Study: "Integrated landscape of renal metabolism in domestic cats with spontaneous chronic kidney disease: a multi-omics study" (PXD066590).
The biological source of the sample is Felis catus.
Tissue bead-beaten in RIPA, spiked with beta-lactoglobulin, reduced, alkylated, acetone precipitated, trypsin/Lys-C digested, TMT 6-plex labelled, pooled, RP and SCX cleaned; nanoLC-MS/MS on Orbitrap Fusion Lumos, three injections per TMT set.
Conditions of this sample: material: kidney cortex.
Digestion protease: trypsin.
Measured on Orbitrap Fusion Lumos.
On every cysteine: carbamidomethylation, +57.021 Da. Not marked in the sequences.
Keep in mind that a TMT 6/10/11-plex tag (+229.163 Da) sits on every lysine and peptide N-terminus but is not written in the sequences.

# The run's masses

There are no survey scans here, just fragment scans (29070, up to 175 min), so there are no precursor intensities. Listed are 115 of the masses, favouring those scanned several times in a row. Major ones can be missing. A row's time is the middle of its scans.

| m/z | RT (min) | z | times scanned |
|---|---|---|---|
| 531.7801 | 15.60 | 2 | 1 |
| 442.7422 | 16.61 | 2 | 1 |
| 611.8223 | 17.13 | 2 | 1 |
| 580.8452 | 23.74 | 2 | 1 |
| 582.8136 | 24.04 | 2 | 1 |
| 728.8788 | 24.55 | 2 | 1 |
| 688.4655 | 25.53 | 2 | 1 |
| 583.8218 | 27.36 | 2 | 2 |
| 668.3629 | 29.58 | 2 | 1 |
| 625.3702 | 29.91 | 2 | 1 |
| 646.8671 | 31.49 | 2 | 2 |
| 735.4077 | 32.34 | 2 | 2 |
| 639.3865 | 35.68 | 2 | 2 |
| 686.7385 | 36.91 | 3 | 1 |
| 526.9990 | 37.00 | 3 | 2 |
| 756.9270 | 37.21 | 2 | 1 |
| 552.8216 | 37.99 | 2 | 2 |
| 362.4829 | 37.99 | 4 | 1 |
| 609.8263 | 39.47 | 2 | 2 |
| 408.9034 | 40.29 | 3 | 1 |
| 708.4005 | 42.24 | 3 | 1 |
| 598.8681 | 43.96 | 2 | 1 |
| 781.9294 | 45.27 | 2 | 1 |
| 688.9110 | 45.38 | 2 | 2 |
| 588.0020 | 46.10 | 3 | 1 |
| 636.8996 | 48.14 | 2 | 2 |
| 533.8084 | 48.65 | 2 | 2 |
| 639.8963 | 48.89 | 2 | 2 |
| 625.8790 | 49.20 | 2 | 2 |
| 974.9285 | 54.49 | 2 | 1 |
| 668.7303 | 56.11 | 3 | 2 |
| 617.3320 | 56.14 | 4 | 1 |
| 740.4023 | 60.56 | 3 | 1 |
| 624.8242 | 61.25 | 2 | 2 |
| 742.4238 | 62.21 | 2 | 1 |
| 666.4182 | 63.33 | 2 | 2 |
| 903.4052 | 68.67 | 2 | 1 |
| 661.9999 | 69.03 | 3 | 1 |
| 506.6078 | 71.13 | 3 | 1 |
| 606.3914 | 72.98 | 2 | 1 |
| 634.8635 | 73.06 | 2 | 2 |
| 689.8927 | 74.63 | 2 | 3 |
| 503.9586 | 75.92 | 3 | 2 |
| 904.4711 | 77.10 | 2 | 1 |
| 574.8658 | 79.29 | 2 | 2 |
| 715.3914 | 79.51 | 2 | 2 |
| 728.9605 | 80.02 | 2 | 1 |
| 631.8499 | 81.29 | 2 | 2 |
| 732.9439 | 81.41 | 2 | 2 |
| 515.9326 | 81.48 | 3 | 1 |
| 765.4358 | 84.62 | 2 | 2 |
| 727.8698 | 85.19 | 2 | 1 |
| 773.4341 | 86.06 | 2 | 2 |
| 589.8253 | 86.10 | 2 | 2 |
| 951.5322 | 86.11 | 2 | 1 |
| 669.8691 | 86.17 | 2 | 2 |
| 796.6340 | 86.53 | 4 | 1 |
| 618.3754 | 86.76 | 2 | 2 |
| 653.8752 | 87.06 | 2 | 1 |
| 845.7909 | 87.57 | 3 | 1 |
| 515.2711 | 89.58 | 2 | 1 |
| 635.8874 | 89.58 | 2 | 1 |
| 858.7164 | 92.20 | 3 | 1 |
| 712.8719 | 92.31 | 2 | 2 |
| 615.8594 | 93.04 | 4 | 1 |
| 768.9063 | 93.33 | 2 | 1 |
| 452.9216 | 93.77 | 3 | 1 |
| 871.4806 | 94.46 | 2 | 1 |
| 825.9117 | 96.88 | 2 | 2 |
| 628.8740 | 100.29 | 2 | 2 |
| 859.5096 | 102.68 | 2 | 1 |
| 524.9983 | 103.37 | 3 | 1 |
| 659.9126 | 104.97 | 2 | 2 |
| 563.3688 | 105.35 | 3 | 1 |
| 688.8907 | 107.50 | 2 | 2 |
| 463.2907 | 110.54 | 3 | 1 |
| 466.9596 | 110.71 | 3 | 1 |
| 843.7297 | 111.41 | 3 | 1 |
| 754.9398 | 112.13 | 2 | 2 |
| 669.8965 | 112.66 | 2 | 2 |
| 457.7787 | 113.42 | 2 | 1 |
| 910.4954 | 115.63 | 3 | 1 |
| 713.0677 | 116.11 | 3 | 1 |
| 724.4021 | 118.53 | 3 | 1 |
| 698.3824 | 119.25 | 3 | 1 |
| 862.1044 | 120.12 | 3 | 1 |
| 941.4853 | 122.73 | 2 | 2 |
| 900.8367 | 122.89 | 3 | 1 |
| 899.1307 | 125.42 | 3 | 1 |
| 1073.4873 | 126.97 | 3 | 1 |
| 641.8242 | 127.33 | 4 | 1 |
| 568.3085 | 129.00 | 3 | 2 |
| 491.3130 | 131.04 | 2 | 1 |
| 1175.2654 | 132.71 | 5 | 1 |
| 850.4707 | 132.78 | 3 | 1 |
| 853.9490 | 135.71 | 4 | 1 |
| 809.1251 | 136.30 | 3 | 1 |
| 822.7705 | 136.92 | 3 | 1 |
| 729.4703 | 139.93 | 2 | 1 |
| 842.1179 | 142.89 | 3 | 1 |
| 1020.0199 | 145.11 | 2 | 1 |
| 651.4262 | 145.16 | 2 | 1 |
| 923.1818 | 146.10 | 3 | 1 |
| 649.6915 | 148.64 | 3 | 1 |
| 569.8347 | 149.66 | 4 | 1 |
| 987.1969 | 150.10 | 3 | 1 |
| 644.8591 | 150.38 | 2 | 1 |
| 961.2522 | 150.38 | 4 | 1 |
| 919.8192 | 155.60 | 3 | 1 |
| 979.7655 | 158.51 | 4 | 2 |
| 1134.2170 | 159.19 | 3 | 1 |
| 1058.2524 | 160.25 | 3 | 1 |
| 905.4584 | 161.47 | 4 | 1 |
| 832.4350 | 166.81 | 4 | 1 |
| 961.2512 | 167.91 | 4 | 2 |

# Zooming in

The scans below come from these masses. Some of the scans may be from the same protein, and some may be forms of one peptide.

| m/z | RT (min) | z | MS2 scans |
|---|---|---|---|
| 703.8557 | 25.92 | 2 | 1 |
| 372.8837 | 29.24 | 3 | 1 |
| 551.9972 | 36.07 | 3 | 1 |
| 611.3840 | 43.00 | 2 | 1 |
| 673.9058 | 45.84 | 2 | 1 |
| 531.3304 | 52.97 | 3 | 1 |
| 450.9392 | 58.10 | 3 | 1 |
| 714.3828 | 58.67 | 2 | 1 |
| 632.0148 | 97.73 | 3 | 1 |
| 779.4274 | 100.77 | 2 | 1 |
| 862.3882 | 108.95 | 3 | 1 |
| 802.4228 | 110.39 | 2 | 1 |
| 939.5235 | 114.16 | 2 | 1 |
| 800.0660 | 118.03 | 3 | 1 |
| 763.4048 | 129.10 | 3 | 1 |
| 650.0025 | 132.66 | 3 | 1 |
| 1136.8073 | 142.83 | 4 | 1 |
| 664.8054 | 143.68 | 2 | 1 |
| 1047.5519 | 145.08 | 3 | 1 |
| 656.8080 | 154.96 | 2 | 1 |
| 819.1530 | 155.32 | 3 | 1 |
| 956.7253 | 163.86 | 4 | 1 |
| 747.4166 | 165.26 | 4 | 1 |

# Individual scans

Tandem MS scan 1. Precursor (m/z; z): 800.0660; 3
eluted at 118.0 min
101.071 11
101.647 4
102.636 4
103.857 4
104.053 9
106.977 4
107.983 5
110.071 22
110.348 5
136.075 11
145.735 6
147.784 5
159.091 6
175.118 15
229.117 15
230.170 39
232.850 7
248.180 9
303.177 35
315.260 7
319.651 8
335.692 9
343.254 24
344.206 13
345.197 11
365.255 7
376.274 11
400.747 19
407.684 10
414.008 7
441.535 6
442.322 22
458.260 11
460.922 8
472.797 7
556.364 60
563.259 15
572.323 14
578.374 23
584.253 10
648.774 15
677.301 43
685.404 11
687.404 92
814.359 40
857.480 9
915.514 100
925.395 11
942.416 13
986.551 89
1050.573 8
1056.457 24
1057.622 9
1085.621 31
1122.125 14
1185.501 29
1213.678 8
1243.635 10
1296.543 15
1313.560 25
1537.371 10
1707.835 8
Top candidate: LVNMLDAVQENQHNMEQR
Assignment confidence: very strong, 99%
Source protein: Caveolae associated protein 2 (CAVIN2, A0ABI7XUL2)
Fragment annotation:
m/z 915.514: b6
m/z 687.404: b4
m/z 986.551: b7
m/z 556.364: b3
m/z 677.301: y5
m/z 814.359: y6
m/z 230.170: tag ion
m/z 303.177: y2
m/z 1085.621: b8
m/z 1185.501: y9
m/z 1313.560: y10
m/z 1056.457: y8
m/z 343.254: b1
m/z 442.322: b2
m/z 110.071: Imm-H
m/z 648.774: y10-NH3++
m/z 1296.543: y10-NH3
m/z 229.117: int LD
m/z 563.259: y4
m/z 175.118: y1
m/z 942.416: y7
m/z 925.395: y7-NH3
m/z 101.071: Imm-Q
m/z 584.253: y9-H2O++
m/z 407.684: y6++
m/z 1057.622: a8
m/z 104.053: Imm-M
m/z 1213.678: b9
m/z 315.260: a1

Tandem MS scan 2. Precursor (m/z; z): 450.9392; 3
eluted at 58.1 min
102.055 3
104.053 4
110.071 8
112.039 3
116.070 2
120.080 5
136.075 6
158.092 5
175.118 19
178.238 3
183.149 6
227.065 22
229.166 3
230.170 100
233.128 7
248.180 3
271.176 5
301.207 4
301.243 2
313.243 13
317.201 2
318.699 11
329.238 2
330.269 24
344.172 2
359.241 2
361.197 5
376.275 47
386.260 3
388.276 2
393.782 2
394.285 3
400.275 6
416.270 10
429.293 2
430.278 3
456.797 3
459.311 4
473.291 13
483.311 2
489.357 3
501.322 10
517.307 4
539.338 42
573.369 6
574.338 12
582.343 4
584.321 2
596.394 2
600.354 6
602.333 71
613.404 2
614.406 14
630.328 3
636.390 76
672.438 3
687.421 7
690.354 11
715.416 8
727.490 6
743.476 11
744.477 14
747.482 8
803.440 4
Top candidate: SLGDYPLK
Assignment confidence: strong, 95%
Source protein: PPM-type phosphatase domain-containing protein (PPM1L, A0ABI7WWQ8)
Fragment annotation:
m/z 230.170: tag ion
m/z 602.333: b4
m/z 376.275: y1
m/z 574.338: a4
m/z 136.075: Imm-Y
m/z 459.311: a3
m/z 489.357: y2
m/z 317.201: b1
m/z 584.321: b4-H2O

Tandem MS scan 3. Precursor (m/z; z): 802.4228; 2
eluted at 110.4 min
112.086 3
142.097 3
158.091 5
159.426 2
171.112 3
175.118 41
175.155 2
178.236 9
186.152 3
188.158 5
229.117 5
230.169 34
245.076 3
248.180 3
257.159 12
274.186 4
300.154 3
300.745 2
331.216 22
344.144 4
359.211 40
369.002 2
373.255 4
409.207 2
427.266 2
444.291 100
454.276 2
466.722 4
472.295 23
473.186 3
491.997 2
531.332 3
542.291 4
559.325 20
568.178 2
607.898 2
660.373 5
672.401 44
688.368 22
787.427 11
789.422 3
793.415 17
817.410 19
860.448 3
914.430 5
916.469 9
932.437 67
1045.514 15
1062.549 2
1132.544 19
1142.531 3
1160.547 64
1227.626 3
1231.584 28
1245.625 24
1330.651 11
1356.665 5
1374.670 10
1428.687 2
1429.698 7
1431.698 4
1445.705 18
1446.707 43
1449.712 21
Top candidate: ELSEEDLDAVVR
Assignment confidence: very strong, 99%
Source protein: Sulfotransferase (LOC101091113, A0ABI7XJ22)
Fragment annotation:
m/z 444.291: y4
m/z 932.437: b6
m/z 1160.547: b8
m/z 672.401: y6
m/z 175.118: y1
m/z 359.211: b1
m/z 230.169: tag ion
m/z 1231.584: b9
m/z 1245.625: y11
m/z 472.295: b2
m/z 331.216: a1
m/z 688.368: b4
m/z 559.325: b3
m/z 1132.544: y10
m/z 817.410: b5
m/z 793.415: p-H2O++
m/z 1045.514: b7
m/z 257.159: y2-NH3
m/z 1330.651: b10
m/z 787.427: y7
m/z 916.469: y8
m/z 660.373: a4
m/z 914.430: b6-H2O
m/z 229.117: int DL
m/z 158.091: y1-NH3
m/z 274.186: y2
m/z 344.144: int DLD
m/z 373.255: y3
m/z 542.291: y5-NH3
m/z 300.154: int LDA
m/z 245.076: int ED
m/z 473.186: int EDLD
m/z 1142.531: b8-H2O
m/z 112.086: Imm-R-NH3
m/z 1227.626: y11-H2O
m/z 531.332: a3
m/z 171.112: int AV
m/z 427.266: y4-NH3

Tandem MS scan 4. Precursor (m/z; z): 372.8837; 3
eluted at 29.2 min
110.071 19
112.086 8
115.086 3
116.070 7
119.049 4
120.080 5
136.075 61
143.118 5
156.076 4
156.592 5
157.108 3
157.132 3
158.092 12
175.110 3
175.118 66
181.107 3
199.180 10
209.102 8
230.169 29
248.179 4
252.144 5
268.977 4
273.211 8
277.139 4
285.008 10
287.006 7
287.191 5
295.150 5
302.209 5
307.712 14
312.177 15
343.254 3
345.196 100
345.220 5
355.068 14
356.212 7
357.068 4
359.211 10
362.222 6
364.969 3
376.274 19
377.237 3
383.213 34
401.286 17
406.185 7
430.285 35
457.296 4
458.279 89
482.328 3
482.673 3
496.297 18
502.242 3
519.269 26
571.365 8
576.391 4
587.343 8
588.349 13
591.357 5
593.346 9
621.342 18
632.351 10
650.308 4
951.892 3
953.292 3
Top candidate: DIYLAHR
Assignment confidence: strong, 95%
Source protein: sphingomyelin phosphodiesterase (SMPD2, A0ABI7VWU4)
Fragment annotation:
m/z 345.196: b1
m/z 458.279: b2
m/z 175.118: y1
m/z 136.075: Imm-Y
m/z 430.285: a2
m/z 383.213: y3
m/z 230.169: tag ion
m/z 110.071: Imm-H
m/z 496.297: y4
m/z 621.342: b3
m/z 312.177: y2
m/z 158.092: y1-NH3
m/z 593.346: a3
m/z 209.102: int AH
m/z 112.086: Imm-R-NH3
m/z 295.150: y2-NH3
m/z 156.592: y2++
m/z 181.107: int AH-CO
m/z 157.108: y1-H2O

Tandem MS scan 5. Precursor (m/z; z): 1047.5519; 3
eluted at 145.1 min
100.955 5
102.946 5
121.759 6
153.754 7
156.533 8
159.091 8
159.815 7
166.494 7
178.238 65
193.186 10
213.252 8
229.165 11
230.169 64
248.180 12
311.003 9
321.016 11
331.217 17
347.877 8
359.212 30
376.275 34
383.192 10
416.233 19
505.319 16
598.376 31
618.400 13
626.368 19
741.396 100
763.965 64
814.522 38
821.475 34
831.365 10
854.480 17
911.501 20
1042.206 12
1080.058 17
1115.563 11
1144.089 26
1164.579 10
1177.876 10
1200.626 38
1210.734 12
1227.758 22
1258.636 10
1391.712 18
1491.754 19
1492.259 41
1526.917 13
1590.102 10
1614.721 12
Top candidate: EGPIDLGACNQDDWISAVRPVIEK
Assignment confidence: very strong, 99%
Source protein: Ubiquitin carboxyl-terminal hydrolase (UCHL5, A0ABI7Y4R4)
Fragment annotation:
m/z 741.396: b5
m/z 763.965: y11++
m/z 230.169: tag ion
m/z 1200.626: y19++
m/z 814.522: y5
m/z 376.275: y1
m/z 821.475: y12++
m/z 598.376: a4
m/z 359.212: b1
m/z 1144.089: y18++
m/z 1227.758: y9
m/z 911.501: b7
m/z 416.233: b2
m/z 626.368: b4
m/z 1391.712: y23++
m/z 854.480: b6
m/z 1080.058: y16++
m/z 331.217: a1
m/z 505.319: y2
m/z 618.400: y3
m/z 1526.917: y11
m/z 1210.734: y9-NH3
m/z 1614.721: b13
m/z 1115.563: y17++
m/z 383.192: int GPID
m/z 159.091: Imm-W

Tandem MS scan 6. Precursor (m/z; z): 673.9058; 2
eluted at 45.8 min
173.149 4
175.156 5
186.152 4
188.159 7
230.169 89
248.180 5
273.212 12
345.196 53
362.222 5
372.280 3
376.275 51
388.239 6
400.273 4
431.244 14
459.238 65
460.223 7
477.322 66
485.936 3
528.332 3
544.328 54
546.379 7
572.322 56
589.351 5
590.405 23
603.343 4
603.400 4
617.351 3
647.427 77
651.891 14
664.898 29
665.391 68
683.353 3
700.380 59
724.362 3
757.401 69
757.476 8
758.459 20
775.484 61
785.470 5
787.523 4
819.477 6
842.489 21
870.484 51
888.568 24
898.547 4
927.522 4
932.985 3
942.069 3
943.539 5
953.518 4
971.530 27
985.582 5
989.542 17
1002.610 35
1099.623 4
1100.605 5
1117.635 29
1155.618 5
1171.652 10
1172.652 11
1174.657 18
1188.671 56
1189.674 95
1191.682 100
Top candidate: DNIQGITK
Assignment confidence: strong, 90%
Alternative assignments: GIQNDLTK (very weak, 5%)
Source protein: Histone H4 (A0ABI7YUK7)
Fragment annotation, assuming the first:
m/z 230.169: tag ion
m/z 647.427: y4
m/z 757.401: b5
m/z 665.391: p-NH3++
m/z 477.322: y2
m/z 459.238: b2
m/z 775.484: y5
m/z 700.380: b4
m/z 572.322: b3
m/z 544.328: a3
m/z 345.196: b1
m/z 870.484: b6
m/z 376.275: y1
m/z 1002.610: y7
m/z 664.898: p-H2O++
m/z 971.530: b7
m/z 888.568: y6
m/z 590.405: y3
m/z 842.489: a6
m/z 758.459: y5-NH3
m/z 431.244: a2
m/z 757.476: y5-H2O
m/z 943.539: a7
m/z 985.582: y7-NH3
m/z 953.518: b7-H2O
m/z 683.353: b4-NH3

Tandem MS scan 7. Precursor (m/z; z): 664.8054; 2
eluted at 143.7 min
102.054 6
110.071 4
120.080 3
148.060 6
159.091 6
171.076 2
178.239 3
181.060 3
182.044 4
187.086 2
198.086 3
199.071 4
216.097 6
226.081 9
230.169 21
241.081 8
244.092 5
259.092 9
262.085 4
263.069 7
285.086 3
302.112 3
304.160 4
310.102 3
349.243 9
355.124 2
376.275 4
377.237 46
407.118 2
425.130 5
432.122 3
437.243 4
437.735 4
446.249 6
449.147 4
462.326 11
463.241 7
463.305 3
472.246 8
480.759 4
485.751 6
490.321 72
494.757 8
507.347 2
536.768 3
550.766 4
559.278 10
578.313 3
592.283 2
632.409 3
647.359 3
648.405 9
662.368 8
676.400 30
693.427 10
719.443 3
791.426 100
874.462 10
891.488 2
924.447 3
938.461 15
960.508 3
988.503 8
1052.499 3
Top candidate: FIWDM[Oxidation]NEE
Assignment confidence: very strong, 99%
Source protein: Sulfotransferase (LOC101091113, A0ABI7XJ22)
Fragment annotation:
m/z 791.426: b4
m/z 490.321: b2
m/z 377.237: b1
m/z 676.400: b3
m/z 230.169: tag ion
m/z 938.461: b5
m/z 462.326: a2
m/z 874.462: b5-CH4SO
m/z 259.092: y2-H2O
m/z 648.405: a3
m/z 226.081: int NE-H2O
m/z 349.243: a1
m/z 988.503: b6-CH4SO
m/z 263.069: int DM[Oxidation]
m/z 159.091: Imm-W
m/z 148.060: y1
m/z 102.054: Imm-E
m/z 216.097: int NE-CO
m/z 244.092: int NE
m/z 262.085: int M[Oxidation]N
m/z 449.147: int WDM[Oxidation]
m/z 1052.499: b6
m/z 302.112: int WD
m/z 120.080: Imm-F

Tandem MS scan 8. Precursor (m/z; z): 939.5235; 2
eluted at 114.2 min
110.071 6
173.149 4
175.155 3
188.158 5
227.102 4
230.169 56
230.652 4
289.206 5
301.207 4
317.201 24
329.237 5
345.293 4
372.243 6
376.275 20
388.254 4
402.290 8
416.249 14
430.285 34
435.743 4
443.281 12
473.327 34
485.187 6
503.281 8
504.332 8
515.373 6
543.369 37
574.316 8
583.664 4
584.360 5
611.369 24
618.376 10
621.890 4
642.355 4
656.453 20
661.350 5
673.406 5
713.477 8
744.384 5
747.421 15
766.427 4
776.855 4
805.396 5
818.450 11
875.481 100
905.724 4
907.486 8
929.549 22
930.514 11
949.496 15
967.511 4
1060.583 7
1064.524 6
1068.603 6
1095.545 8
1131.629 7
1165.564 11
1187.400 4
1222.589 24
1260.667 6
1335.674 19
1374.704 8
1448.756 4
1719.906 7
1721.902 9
Top candidate: SLLLGTDMAENQK
Assignment confidence: very strong, 99%
Source protein: Pyridine nucleotide-disulfide oxidoreductase domain-containing protein 2 (PYROXD2, A0ABI7YAR8)
Fragment annotation:
m/z 230.169: tag ion
m/z 543.369: b3
m/z 430.285: b2
m/z 1222.589: y9
m/z 317.201: b1
m/z 929.549: b7
m/z 376.275: y1
m/z 656.453: b4
m/z 1335.674: y10
m/z 949.496: y6
m/z 747.421: y4
m/z 930.514: p-H2O++
m/z 1165.564: y8
m/z 818.450: y5
m/z 618.376: y3
m/z 504.332: y2
m/z 402.290: a2
m/z 1374.704: b11
m/z 713.477: b5
m/z 1131.629: b9
m/z 1060.583: b8
m/z 1260.667: b10
m/z 1064.524: y7
m/z 515.373: a3
m/z 289.206: a1
m/z 1448.756: y11

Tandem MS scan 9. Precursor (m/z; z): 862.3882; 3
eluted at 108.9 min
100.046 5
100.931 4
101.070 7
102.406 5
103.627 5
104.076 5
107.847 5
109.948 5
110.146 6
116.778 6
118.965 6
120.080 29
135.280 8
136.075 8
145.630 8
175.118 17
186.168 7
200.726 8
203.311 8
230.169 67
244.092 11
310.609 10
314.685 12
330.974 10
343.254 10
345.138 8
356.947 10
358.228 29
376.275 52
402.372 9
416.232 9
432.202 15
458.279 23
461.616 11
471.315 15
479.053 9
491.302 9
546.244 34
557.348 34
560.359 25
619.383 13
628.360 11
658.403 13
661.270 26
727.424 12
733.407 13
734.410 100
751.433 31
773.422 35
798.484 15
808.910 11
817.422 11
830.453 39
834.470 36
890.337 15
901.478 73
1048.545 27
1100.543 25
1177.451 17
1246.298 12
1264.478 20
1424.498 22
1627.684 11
Top candidate: EVVTDQFLCSGTENDDNPCR
Assignment confidence: very strong, 99%
Source protein: Complement C2 (C2, A0ABI7YSI3)
Fragment annotation:
m/z 901.478: b6
m/z 230.169: tag ion
m/z 773.422: b5
m/z 557.348: b3
m/z 546.244: y4
m/z 120.080: Imm-F
m/z 1048.545: b7
m/z 661.270: y5
m/z 458.279: b2
m/z 1424.498: y12
m/z 1264.478: y11
m/z 1177.451: y10
m/z 175.118: y1
m/z 432.202: y3
m/z 890.337: y7
m/z 345.138: int TDQ
m/z 101.070: Imm-Q

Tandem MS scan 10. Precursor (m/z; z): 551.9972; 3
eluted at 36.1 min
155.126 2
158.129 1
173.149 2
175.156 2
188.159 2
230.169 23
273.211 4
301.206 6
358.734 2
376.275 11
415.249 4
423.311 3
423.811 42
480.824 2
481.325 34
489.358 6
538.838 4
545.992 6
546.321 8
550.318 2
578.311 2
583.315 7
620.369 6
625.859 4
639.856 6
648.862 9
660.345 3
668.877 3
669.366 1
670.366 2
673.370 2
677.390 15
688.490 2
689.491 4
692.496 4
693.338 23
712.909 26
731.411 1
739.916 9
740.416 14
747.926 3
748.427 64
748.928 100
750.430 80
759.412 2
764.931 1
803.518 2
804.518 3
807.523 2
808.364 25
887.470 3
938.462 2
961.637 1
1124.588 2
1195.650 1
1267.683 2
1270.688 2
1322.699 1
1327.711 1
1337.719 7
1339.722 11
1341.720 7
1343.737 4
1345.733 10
Top candidate: ANYDDKLK
Assignment confidence: very strong, 99%
Source protein: Sulfotransferase (LOC101091113, A0ABI7XJ22)
Fragment annotation:
m/z 423.811: y3++
m/z 481.325: y4++
m/z 808.364: b5
m/z 230.169: tag ion
m/z 693.338: b4
m/z 677.390: y7++
m/z 376.275: y1
m/z 546.321: p-NH3+++
m/z 583.315: b6++
m/z 545.992: p-H2O+++
m/z 639.856: b7++
m/z 301.206: b1
m/z 620.369: y6++
m/z 489.358: y2
m/z 415.249: b2
m/z 273.211: a1
m/z 538.838: y5++
m/z 668.877: y7-NH3++
m/z 578.311: b3
m/z 550.318: a3
m/z 961.637: y4

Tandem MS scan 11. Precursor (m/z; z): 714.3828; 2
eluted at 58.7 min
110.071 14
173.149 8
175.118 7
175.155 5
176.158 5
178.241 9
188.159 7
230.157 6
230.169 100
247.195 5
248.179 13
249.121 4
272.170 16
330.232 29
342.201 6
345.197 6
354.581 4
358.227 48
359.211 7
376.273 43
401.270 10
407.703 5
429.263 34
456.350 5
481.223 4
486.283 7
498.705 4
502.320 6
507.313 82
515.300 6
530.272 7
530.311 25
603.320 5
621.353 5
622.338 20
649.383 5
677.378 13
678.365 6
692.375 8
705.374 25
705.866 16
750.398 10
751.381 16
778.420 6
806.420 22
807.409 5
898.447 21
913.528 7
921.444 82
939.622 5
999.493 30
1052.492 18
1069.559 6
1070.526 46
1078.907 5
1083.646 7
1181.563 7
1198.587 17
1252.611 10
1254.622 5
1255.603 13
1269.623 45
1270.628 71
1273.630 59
Top candidate: QATFEN[Deamidated]MK
Assignment confidence: very strong, 99%
Source protein: Sulfotransferase (LOC101091113, A0ABI7XJ22)
Fragment annotation:
m/z 230.169: tag ion
m/z 507.313: y2
m/z 921.444: b6
m/z 358.227: b1
m/z 1070.526: y7
m/z 376.273: y1
m/z 429.263: b2
m/z 999.493: y6
m/z 330.232: a1
m/z 705.374: p-H2O++
m/z 530.311: b3
m/z 806.420: b5
m/z 898.447: y5
m/z 622.338: y3
m/z 1052.492: b7
m/z 751.381: y4
m/z 705.866: p-NH3++
m/z 677.378: b4
m/z 401.270: a2
m/z 502.320: a3
m/z 778.420: a5
m/z 649.383: a4
m/z 249.121: int TF

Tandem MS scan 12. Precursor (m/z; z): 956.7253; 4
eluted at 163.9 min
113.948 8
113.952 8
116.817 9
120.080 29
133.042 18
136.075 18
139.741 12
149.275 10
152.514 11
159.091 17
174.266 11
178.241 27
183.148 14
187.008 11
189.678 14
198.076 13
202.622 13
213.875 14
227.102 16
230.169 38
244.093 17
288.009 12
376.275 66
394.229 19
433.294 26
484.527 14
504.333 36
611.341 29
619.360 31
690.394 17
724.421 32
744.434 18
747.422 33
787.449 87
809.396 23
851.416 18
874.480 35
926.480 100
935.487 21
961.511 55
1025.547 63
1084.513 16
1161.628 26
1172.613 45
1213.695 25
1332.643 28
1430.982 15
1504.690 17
Top candidate: FYALSDVFCCNETEAEILTGLTVSSPADAGK
Assignment confidence: very strong, 99%
Source protein: Ribokinase (RBKS, A0ABI7X180)
Fragment annotation:
m/z 926.480: b6
m/z 787.449: y6
m/z 376.275: y1
m/z 1025.547: b7
m/z 961.511: y8
m/z 1172.613: b8
m/z 230.169: tag ion
m/z 504.333: y3
m/z 874.480: y7
m/z 724.421: b4
m/z 619.360: y4
m/z 120.080: Imm-F
m/z 611.341: b3
m/z 1332.643: b9
m/z 1161.628: y10
m/z 433.294: y2
m/z 394.229: y6++
m/z 136.075: Imm-Y
m/z 133.042: Imm-C(cam)
m/z 244.093: int NE
m/z 690.394: y5

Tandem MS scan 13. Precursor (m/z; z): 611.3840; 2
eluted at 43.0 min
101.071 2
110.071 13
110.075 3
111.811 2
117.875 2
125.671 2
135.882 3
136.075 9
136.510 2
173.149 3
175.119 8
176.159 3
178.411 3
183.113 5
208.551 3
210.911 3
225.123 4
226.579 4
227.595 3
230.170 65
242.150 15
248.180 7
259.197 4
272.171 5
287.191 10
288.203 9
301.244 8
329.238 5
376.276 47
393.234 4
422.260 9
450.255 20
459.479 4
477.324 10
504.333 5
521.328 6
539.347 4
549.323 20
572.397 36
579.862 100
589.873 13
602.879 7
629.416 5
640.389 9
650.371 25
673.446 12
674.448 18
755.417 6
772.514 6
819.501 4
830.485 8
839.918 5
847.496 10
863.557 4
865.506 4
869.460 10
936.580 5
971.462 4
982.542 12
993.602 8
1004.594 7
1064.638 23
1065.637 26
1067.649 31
Top candidate: GYVTPVK
Assignment confidence: very strong, 99%
Source protein: Cathepsin L1 (LOC101086605, A0ABI7WP54)
Fragment annotation:
m/z 230.170: tag ion
m/z 376.276: y1
m/z 572.397: y3
m/z 650.371: b4
m/z 549.323: b3
m/z 450.255: b2
m/z 673.446: y4
m/z 287.191: b1
m/z 422.260: a2
m/z 136.075: Imm-Y
m/z 772.514: y5
m/z 521.328: a3
m/z 259.197: a1

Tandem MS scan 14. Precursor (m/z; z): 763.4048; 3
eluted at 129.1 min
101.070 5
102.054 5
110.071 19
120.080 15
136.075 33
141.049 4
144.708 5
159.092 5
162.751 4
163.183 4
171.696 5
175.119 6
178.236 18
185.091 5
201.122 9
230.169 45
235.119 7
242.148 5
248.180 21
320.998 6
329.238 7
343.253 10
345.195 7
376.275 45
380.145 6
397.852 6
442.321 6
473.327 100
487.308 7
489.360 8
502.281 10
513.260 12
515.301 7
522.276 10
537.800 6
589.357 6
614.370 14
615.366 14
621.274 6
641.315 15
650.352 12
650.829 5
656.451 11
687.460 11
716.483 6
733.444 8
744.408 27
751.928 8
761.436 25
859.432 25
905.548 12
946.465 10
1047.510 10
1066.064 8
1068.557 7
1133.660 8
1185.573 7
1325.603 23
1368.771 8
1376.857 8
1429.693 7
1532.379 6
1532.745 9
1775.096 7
Top candidate: ASNLEN[Deamidated]STYDLYTIPK
Assignment confidence: very strong, 99%
Source protein: Coatomer subunit alpha (COPA, A0ABI7WVH3)
Fragment annotation:
m/z 473.327: y2
m/z 230.169: tag ion
m/z 376.275: y1
m/z 136.075: Imm-Y
m/z 744.408: b5
m/z 859.432: b6
m/z 1325.603: b10
m/z 615.366: b4
m/z 687.460: y4
m/z 1047.510: b8
m/z 502.281: b3
m/z 946.465: b7
m/z 380.145: int TYD
m/z 102.054: Imm-E

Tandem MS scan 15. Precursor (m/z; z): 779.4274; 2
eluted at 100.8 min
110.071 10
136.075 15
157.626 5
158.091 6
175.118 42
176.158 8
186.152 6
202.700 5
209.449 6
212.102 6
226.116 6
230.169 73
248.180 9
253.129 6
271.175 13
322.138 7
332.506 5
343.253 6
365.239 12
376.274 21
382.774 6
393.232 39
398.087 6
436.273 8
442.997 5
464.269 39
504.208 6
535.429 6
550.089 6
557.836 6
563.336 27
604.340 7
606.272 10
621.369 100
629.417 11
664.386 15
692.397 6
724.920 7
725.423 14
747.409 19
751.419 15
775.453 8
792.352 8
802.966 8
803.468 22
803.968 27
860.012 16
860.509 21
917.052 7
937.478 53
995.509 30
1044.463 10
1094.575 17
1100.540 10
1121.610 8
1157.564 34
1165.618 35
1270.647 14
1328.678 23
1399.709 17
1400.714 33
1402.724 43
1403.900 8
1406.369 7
Top candidate: YAVTTGDYGIIR
Assignment confidence: very strong, 99%
Source protein: Coatomer subunit alpha (COPA, A0ABI7WVH3)
Fragment annotation:
m/z 621.369: y5
m/z 230.169: tag ion
m/z 937.478: b7
m/z 175.118: y1
m/z 464.269: b2
m/z 393.232: b1
m/z 1165.618: y11
m/z 1157.564: b9
m/z 995.509: y9
m/z 563.336: b3
m/z 1094.575: y10
m/z 664.386: b4
m/z 136.075: Imm-Y
m/z 1270.647: b10
m/z 271.175: y2-NH3
m/z 365.239: a1
m/z 1100.540: b8
m/z 436.273: a2
m/z 604.340: y5-NH3
m/z 158.091: y1-NH3

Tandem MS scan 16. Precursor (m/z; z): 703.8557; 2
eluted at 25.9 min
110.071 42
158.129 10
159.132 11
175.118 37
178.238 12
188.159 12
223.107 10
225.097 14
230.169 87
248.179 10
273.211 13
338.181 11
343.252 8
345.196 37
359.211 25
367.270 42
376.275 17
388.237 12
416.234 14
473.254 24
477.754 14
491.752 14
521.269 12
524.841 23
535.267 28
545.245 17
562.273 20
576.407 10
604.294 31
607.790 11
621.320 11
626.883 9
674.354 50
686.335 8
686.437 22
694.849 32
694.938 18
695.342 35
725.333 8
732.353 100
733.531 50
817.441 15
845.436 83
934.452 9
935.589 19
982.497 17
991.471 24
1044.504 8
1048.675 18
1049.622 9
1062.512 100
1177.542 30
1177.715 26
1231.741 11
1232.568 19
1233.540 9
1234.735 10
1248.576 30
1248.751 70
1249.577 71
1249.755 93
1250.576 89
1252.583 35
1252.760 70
Top candidate: DAGMQLHSYR
Assignment confidence: moderate, 75%
Fragment annotation:
m/z 732.353: b5
m/z 1062.512: y9
m/z 230.169: tag ion
m/z 845.436: b6
m/z 110.071: Imm-H
m/z 175.118: y1
m/z 345.196: b1
m/z 695.342: p-NH3++
m/z 694.849: p-H2O++
m/z 604.294: b4
m/z 535.267: b8++
m/z 473.254: b3
m/z 991.471: y8
m/z 562.273: y4
m/z 982.497: b7
m/z 545.245: y4-NH3
m/z 817.441: a6
m/z 416.234: b2
m/z 491.752: b7++
m/z 388.237: a2
m/z 338.181: y2
m/z 607.790: b9-H2O++
m/z 934.452: y7
m/z 1044.504: y9-H2O

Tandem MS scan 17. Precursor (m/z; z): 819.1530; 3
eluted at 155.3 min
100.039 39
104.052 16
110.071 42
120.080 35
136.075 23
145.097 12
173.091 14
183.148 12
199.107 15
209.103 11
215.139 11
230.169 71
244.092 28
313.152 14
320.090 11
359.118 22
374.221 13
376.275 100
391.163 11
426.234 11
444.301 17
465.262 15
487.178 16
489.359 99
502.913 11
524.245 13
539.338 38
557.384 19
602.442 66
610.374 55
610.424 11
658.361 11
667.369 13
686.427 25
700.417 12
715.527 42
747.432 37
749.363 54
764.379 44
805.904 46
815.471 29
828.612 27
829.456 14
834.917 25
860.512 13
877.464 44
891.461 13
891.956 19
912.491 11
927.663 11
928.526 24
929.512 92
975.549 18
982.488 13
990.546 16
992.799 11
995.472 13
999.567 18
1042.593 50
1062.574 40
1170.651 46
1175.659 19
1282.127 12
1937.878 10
Top candidate: TILEENIQDQDVLLLIK
Assignment confidence: very strong, 99%
Source protein: UBA domain-containing protein (UBAC1, A0ABI8AEG7)
Fragment annotation:
m/z 376.275: y1
m/z 489.359: y2
m/z 929.512: b6
m/z 230.169: tag ion
m/z 602.442: y3
m/z 1042.593: b7
m/z 1170.651: b8
m/z 715.527: y4
m/z 815.471: b5
m/z 828.612: y5
m/z 686.427: b4
m/z 359.118: int DQD
m/z 557.384: b3
m/z 444.301: b2
m/z 487.178: int QDQD
m/z 912.491: b6-NH3

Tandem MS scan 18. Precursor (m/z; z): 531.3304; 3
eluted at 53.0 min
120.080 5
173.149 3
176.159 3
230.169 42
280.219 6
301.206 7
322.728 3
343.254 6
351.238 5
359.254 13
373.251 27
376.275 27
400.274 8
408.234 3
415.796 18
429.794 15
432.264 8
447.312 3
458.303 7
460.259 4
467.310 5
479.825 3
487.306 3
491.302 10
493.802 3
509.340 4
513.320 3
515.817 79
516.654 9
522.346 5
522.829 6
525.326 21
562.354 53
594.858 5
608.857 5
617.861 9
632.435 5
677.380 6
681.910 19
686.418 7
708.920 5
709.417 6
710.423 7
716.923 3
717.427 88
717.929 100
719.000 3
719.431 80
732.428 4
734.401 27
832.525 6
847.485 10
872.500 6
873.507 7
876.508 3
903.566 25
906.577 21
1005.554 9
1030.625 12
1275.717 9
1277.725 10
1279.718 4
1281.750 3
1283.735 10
Top candidate: KGTIGDWK
Assignment confidence: very strong, 99%
Source protein: Sulfotransferase (LOC101091113, A0ABI7XJ22)
Fragment annotation:
m/z 515.817: b6++
m/z 562.354: y2
m/z 230.169: tag ion
m/z 376.275: y1
m/z 373.251: b3++
m/z 734.401: y4
m/z 525.326: p-H2O+++
m/z 429.794: b4++
m/z 1030.625: b6
m/z 847.485: y5
m/z 1005.554: y7
m/z 458.303: b5++
m/z 677.380: y3
m/z 608.857: b7++
m/z 322.728: b2++

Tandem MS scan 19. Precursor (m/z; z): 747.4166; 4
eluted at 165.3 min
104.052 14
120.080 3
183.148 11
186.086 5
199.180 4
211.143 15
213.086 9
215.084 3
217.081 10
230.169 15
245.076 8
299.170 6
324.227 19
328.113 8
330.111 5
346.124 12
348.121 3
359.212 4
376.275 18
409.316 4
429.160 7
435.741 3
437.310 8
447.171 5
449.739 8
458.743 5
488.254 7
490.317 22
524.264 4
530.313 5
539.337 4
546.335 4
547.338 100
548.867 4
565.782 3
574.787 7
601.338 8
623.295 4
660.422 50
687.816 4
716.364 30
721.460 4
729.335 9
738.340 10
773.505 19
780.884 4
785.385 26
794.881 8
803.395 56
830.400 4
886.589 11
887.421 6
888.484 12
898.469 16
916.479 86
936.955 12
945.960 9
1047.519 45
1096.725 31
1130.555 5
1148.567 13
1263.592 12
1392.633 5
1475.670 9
Top candidate: EELDSLMTDETIANVPILILGNK
Assignment confidence: very strong, 99%
Source protein: small monomeric GTPase (SAR1B, A0ABI7ZJK9)
Fragment annotation:
m/z 547.338: y3
m/z 916.479: b6
m/z 803.395: b5
m/z 660.422: y4
m/z 1047.519: b7
m/z 1096.725: y8
m/z 716.364: b4
m/z 785.385: b5-H2O
m/z 490.317: y2
m/z 773.505: y5
m/z 324.227: int PIL
m/z 376.275: y1
m/z 898.469: b6-H2O
m/z 230.169: tag ion
m/z 211.143: int PI
m/z 104.052: Imm-M
m/z 1148.567: b8
m/z 888.484: a6
m/z 346.124: int TDE
m/z 1263.592: b9
m/z 183.148: int PI-CO
m/z 886.589: y6
m/z 217.081: int TD
m/z 1475.670: b11-H2O
m/z 328.113: int TDE-H2O
m/z 601.338: b3
m/z 245.076: int DE
m/z 437.310: int PILI
m/z 488.254: b2
m/z 299.170: int IAN
m/z 186.086: int AN
m/z 1392.633: b10
m/z 1130.555: b8-H2O
m/z 530.313: y3-NH3
m/z 447.171: int TDET
m/z 330.111: int MTD-H2O
m/z 359.212: b1
m/z 548.867: y8++
m/z 348.121: int MTD

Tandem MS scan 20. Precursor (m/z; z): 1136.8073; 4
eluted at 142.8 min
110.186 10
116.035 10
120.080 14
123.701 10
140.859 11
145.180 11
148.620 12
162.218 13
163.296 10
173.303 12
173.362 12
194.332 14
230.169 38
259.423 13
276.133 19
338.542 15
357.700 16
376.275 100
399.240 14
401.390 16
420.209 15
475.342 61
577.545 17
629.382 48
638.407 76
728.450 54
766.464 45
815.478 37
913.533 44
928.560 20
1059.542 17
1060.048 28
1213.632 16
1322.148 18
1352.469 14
Top candidate: TGQLVSLSEQNLVDCSRPQGNEGCNGGLMDNAFQYVK
Assignment confidence: strong, 90%
Source protein: Cathepsin L1 (LOC101086605, A0ABI7WP54)
Fragment annotation:
m/z 376.275: y1
m/z 638.407: y3
m/z 475.342: y2
m/z 728.450: b5
m/z 629.382: b4
m/z 766.464: y4
m/z 913.533: y5
m/z 230.169: tag ion
m/z 815.478: b6
m/z 928.560: b7
m/z 276.133: int FQ
m/z 1213.632: y8
m/z 120.080: Imm-F

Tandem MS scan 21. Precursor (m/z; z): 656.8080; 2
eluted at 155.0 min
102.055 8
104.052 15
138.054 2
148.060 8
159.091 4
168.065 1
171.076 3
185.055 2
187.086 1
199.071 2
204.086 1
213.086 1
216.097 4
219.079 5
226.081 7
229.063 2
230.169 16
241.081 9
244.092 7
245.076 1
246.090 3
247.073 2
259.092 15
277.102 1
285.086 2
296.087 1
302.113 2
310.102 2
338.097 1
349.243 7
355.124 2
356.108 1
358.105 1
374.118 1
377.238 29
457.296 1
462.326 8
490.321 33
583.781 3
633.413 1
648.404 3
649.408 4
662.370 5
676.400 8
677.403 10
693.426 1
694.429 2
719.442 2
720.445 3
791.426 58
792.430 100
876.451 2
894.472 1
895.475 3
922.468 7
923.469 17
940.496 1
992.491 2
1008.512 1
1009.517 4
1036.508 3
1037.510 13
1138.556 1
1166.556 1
Against scan 7, the neutral mass is about 15.99 Da lighter. The peaks in common include that scan's b1, b2, b3, b4 and y1. Shifted by that mass: that scan's b5 to 922.468, b6 to 1036.508.
Top candidate: FIWDMNEE
Assignment confidence: very strong, 99%
Source protein: Sulfotransferase (LOC101091113, A0ABI7XJ22)
Fragment annotation:
m/z 791.426: b4
m/z 490.321: b2
m/z 377.238: b1
m/z 230.169: tag ion
m/z 259.092: y2-H2O
m/z 104.052: Imm-M
m/z 148.060: y1
m/z 676.400: b3
m/z 102.055: Imm-E
m/z 462.326: a2
m/z 349.243: a1
m/z 226.081: int NE-H2O
m/z 922.468: b5
m/z 244.092: int NE
m/z 219.079: int DM-CO
m/z 216.097: int NE-CO
m/z 159.091: Imm-W
m/z 246.090: int MN
m/z 648.404: a3
m/z 1036.508: b6
m/z 247.073: int DM
m/z 302.113: int WD
m/z 894.472: a5
m/z 277.102: y2
m/z 374.118: y3-NH3
m/z 1008.512: a6

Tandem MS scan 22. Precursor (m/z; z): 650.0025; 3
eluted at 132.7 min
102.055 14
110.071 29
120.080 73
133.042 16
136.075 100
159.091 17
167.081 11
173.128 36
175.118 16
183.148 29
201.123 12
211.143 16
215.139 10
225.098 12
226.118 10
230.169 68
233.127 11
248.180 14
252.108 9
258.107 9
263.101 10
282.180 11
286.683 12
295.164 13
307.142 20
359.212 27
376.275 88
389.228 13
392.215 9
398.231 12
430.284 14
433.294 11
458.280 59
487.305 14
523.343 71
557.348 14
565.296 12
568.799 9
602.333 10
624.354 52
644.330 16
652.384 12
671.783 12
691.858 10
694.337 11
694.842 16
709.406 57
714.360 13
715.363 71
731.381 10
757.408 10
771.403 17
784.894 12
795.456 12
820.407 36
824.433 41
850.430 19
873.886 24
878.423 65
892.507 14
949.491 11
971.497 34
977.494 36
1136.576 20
Top candidate: EVPCYVFDGEFK
Assignment confidence: very strong, 99%
Source protein: Insulin like growth factor 2 receptor (IGF2R, A0ABI7ZK70)
Fragment annotation:
m/z 136.075: Imm-Y
m/z 376.275: y1
m/z 120.080: Imm-F
m/z 523.343: y2
m/z 715.363: b4
m/z 230.169: tag ion
m/z 878.423: b5
m/z 458.280: b2
m/z 709.406: y4
m/z 824.433: y5
m/z 977.494: b6
m/z 971.497: y6
m/z 359.212: b1
m/z 850.430: a5
m/z 133.042: Imm-C(cam)
m/z 644.330: p-NH3+++
m/z 430.284: a2
m/z 102.055: Imm-E
m/z 652.384: y3
m/z 263.101: int FD

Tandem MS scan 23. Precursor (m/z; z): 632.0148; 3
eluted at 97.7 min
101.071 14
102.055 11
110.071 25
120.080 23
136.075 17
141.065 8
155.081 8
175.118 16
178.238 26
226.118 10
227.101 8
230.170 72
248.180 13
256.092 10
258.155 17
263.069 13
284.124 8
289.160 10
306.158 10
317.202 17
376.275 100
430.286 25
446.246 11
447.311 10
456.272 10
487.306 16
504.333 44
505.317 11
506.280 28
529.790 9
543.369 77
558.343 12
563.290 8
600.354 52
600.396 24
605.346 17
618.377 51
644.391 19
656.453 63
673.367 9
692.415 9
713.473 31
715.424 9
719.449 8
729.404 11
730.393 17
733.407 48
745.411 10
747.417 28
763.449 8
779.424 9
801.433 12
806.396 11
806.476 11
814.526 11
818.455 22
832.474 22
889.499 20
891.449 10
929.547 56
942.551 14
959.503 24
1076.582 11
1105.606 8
Against scan 8, the neutral mass is about 15.99 Da heavier. The peaks in common include scan 8's b4, b5, b7, y1, y2, y3, y4 and y5. Moved by the same mass: scan 8's b8 to 1076.582.
Top candidate: SLLLGTDM[Oxidation]AENQK
Assignment confidence: very strong, 99%
Source protein: Pyridine nucleotide-disulfide oxidoreductase domain-containing protein 2 (PYROXD2, A0ABI7YAR8)
Fragment annotation:
m/z 376.275: y1
m/z 543.369: b3
m/z 230.170: tag ion
m/z 656.453: b4
m/z 929.547: b7
m/z 618.377: y3
m/z 504.333: y2
m/z 713.473: b5
m/z 747.417: y4
m/z 430.286: b2
m/z 818.455: y5
m/z 730.393: y4-NH3
m/z 317.202: b1
m/z 487.306: y2-NH3
m/z 101.071: Imm-Q
m/z 263.069: int DM[Oxidation]
m/z 801.433: y5-NH3
m/z 729.404: y4-H2O
m/z 814.526: b6
m/z 1076.582: b8
m/z 102.055: Imm-E

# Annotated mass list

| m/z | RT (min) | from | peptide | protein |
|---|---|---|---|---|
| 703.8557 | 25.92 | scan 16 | DAGMQLHSYR (uncertain) | - |
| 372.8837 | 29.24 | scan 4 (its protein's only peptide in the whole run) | DIYLAHR | SMPD2 (rests on one peptide) |
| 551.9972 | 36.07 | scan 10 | ANYDDKLK | Sulfotransferase (A0ABI7XJ22) |
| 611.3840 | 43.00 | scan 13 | GYVTPVK | Cathepsin L1 (A0ABI7WP54) |
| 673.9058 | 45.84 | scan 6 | DNIQGITK | Histone H4 (A0ABI7YUK7) |
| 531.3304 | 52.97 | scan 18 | KGTIGDWK | Sulfotransferase (A0ABI7XJ22) |
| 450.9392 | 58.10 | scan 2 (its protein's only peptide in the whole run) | SLGDYPLK | PPM1L (rests on one peptide) |
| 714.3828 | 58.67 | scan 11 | QATFEN[Deamidated]MK | Sulfotransferase (A0ABI7XJ22) |
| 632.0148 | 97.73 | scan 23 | SLLLGTDM[Oxidation]AENQK | PYROXD2 |
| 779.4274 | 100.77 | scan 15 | YAVTTGDYGIIR | COPA |
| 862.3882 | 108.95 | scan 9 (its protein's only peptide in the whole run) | EVVTDQFLCSGTENDDNPCR | Complement C2 (A0ABI7YSI3) (rests on one peptide) |
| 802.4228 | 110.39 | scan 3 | ELSEEDLDAVVR | Sulfotransferase (A0ABI7XJ22) |
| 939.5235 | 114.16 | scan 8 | SLLLGTDMAENQK | PYROXD2 |
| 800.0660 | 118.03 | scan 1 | LVNMLDAVQENQHNMEQR | CAVIN2 |
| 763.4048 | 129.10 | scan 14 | ASNLEN[Deamidated]STYDLYTIPK | COPA |
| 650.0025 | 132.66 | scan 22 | EVPCYVFDGEFK | IGF2R |
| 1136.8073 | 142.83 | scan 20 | TGQLVSLSEQNLVDCSRPQGNEGCNGGLMDNAFQYVK | Cathepsin L1 (A0ABI7WP54) |
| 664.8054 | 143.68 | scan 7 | FIWDM[Oxidation]NEE | Sulfotransferase (A0ABI7XJ22) |
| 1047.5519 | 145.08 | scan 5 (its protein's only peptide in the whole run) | EGPIDLGACNQDDWISAVRPVIEK | UCHL5 (rests on one peptide) |
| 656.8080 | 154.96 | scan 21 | FIWDMNEE | Sulfotransferase (A0ABI7XJ22) |
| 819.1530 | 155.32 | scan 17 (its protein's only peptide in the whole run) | TILEENIQDQDVLLLIK | UBAC1 (rests on one peptide) |
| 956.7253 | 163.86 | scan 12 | FYALSDVFCCNETEAEILTGLTVSSPADAGK | RBKS |
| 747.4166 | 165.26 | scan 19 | EELDSLMTDETIANVPILILGNK | SAR1B |

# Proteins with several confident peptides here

- Scans 3, 7, 10, 11, 18 and 21: 5 peptides of Sulfotransferase (LOC101091113, A0ABI7XJ22). These scans cover residues 223-242, 247-254, 268-275 and 301-308 of its 308 residues.
- Scans 13 and 20: 2 peptides of Cathepsin L1 (LOC101086605, A0ABI7WP54). These scans cover residues 124-130 and 155-191 of its 355 residues.
- Scans 14 and 15: 2 peptides of Coatomer subunit alpha (COPA, A0ABI7WVH3). These scans cover residues 383-398 and 560-571 of its 1233 residues.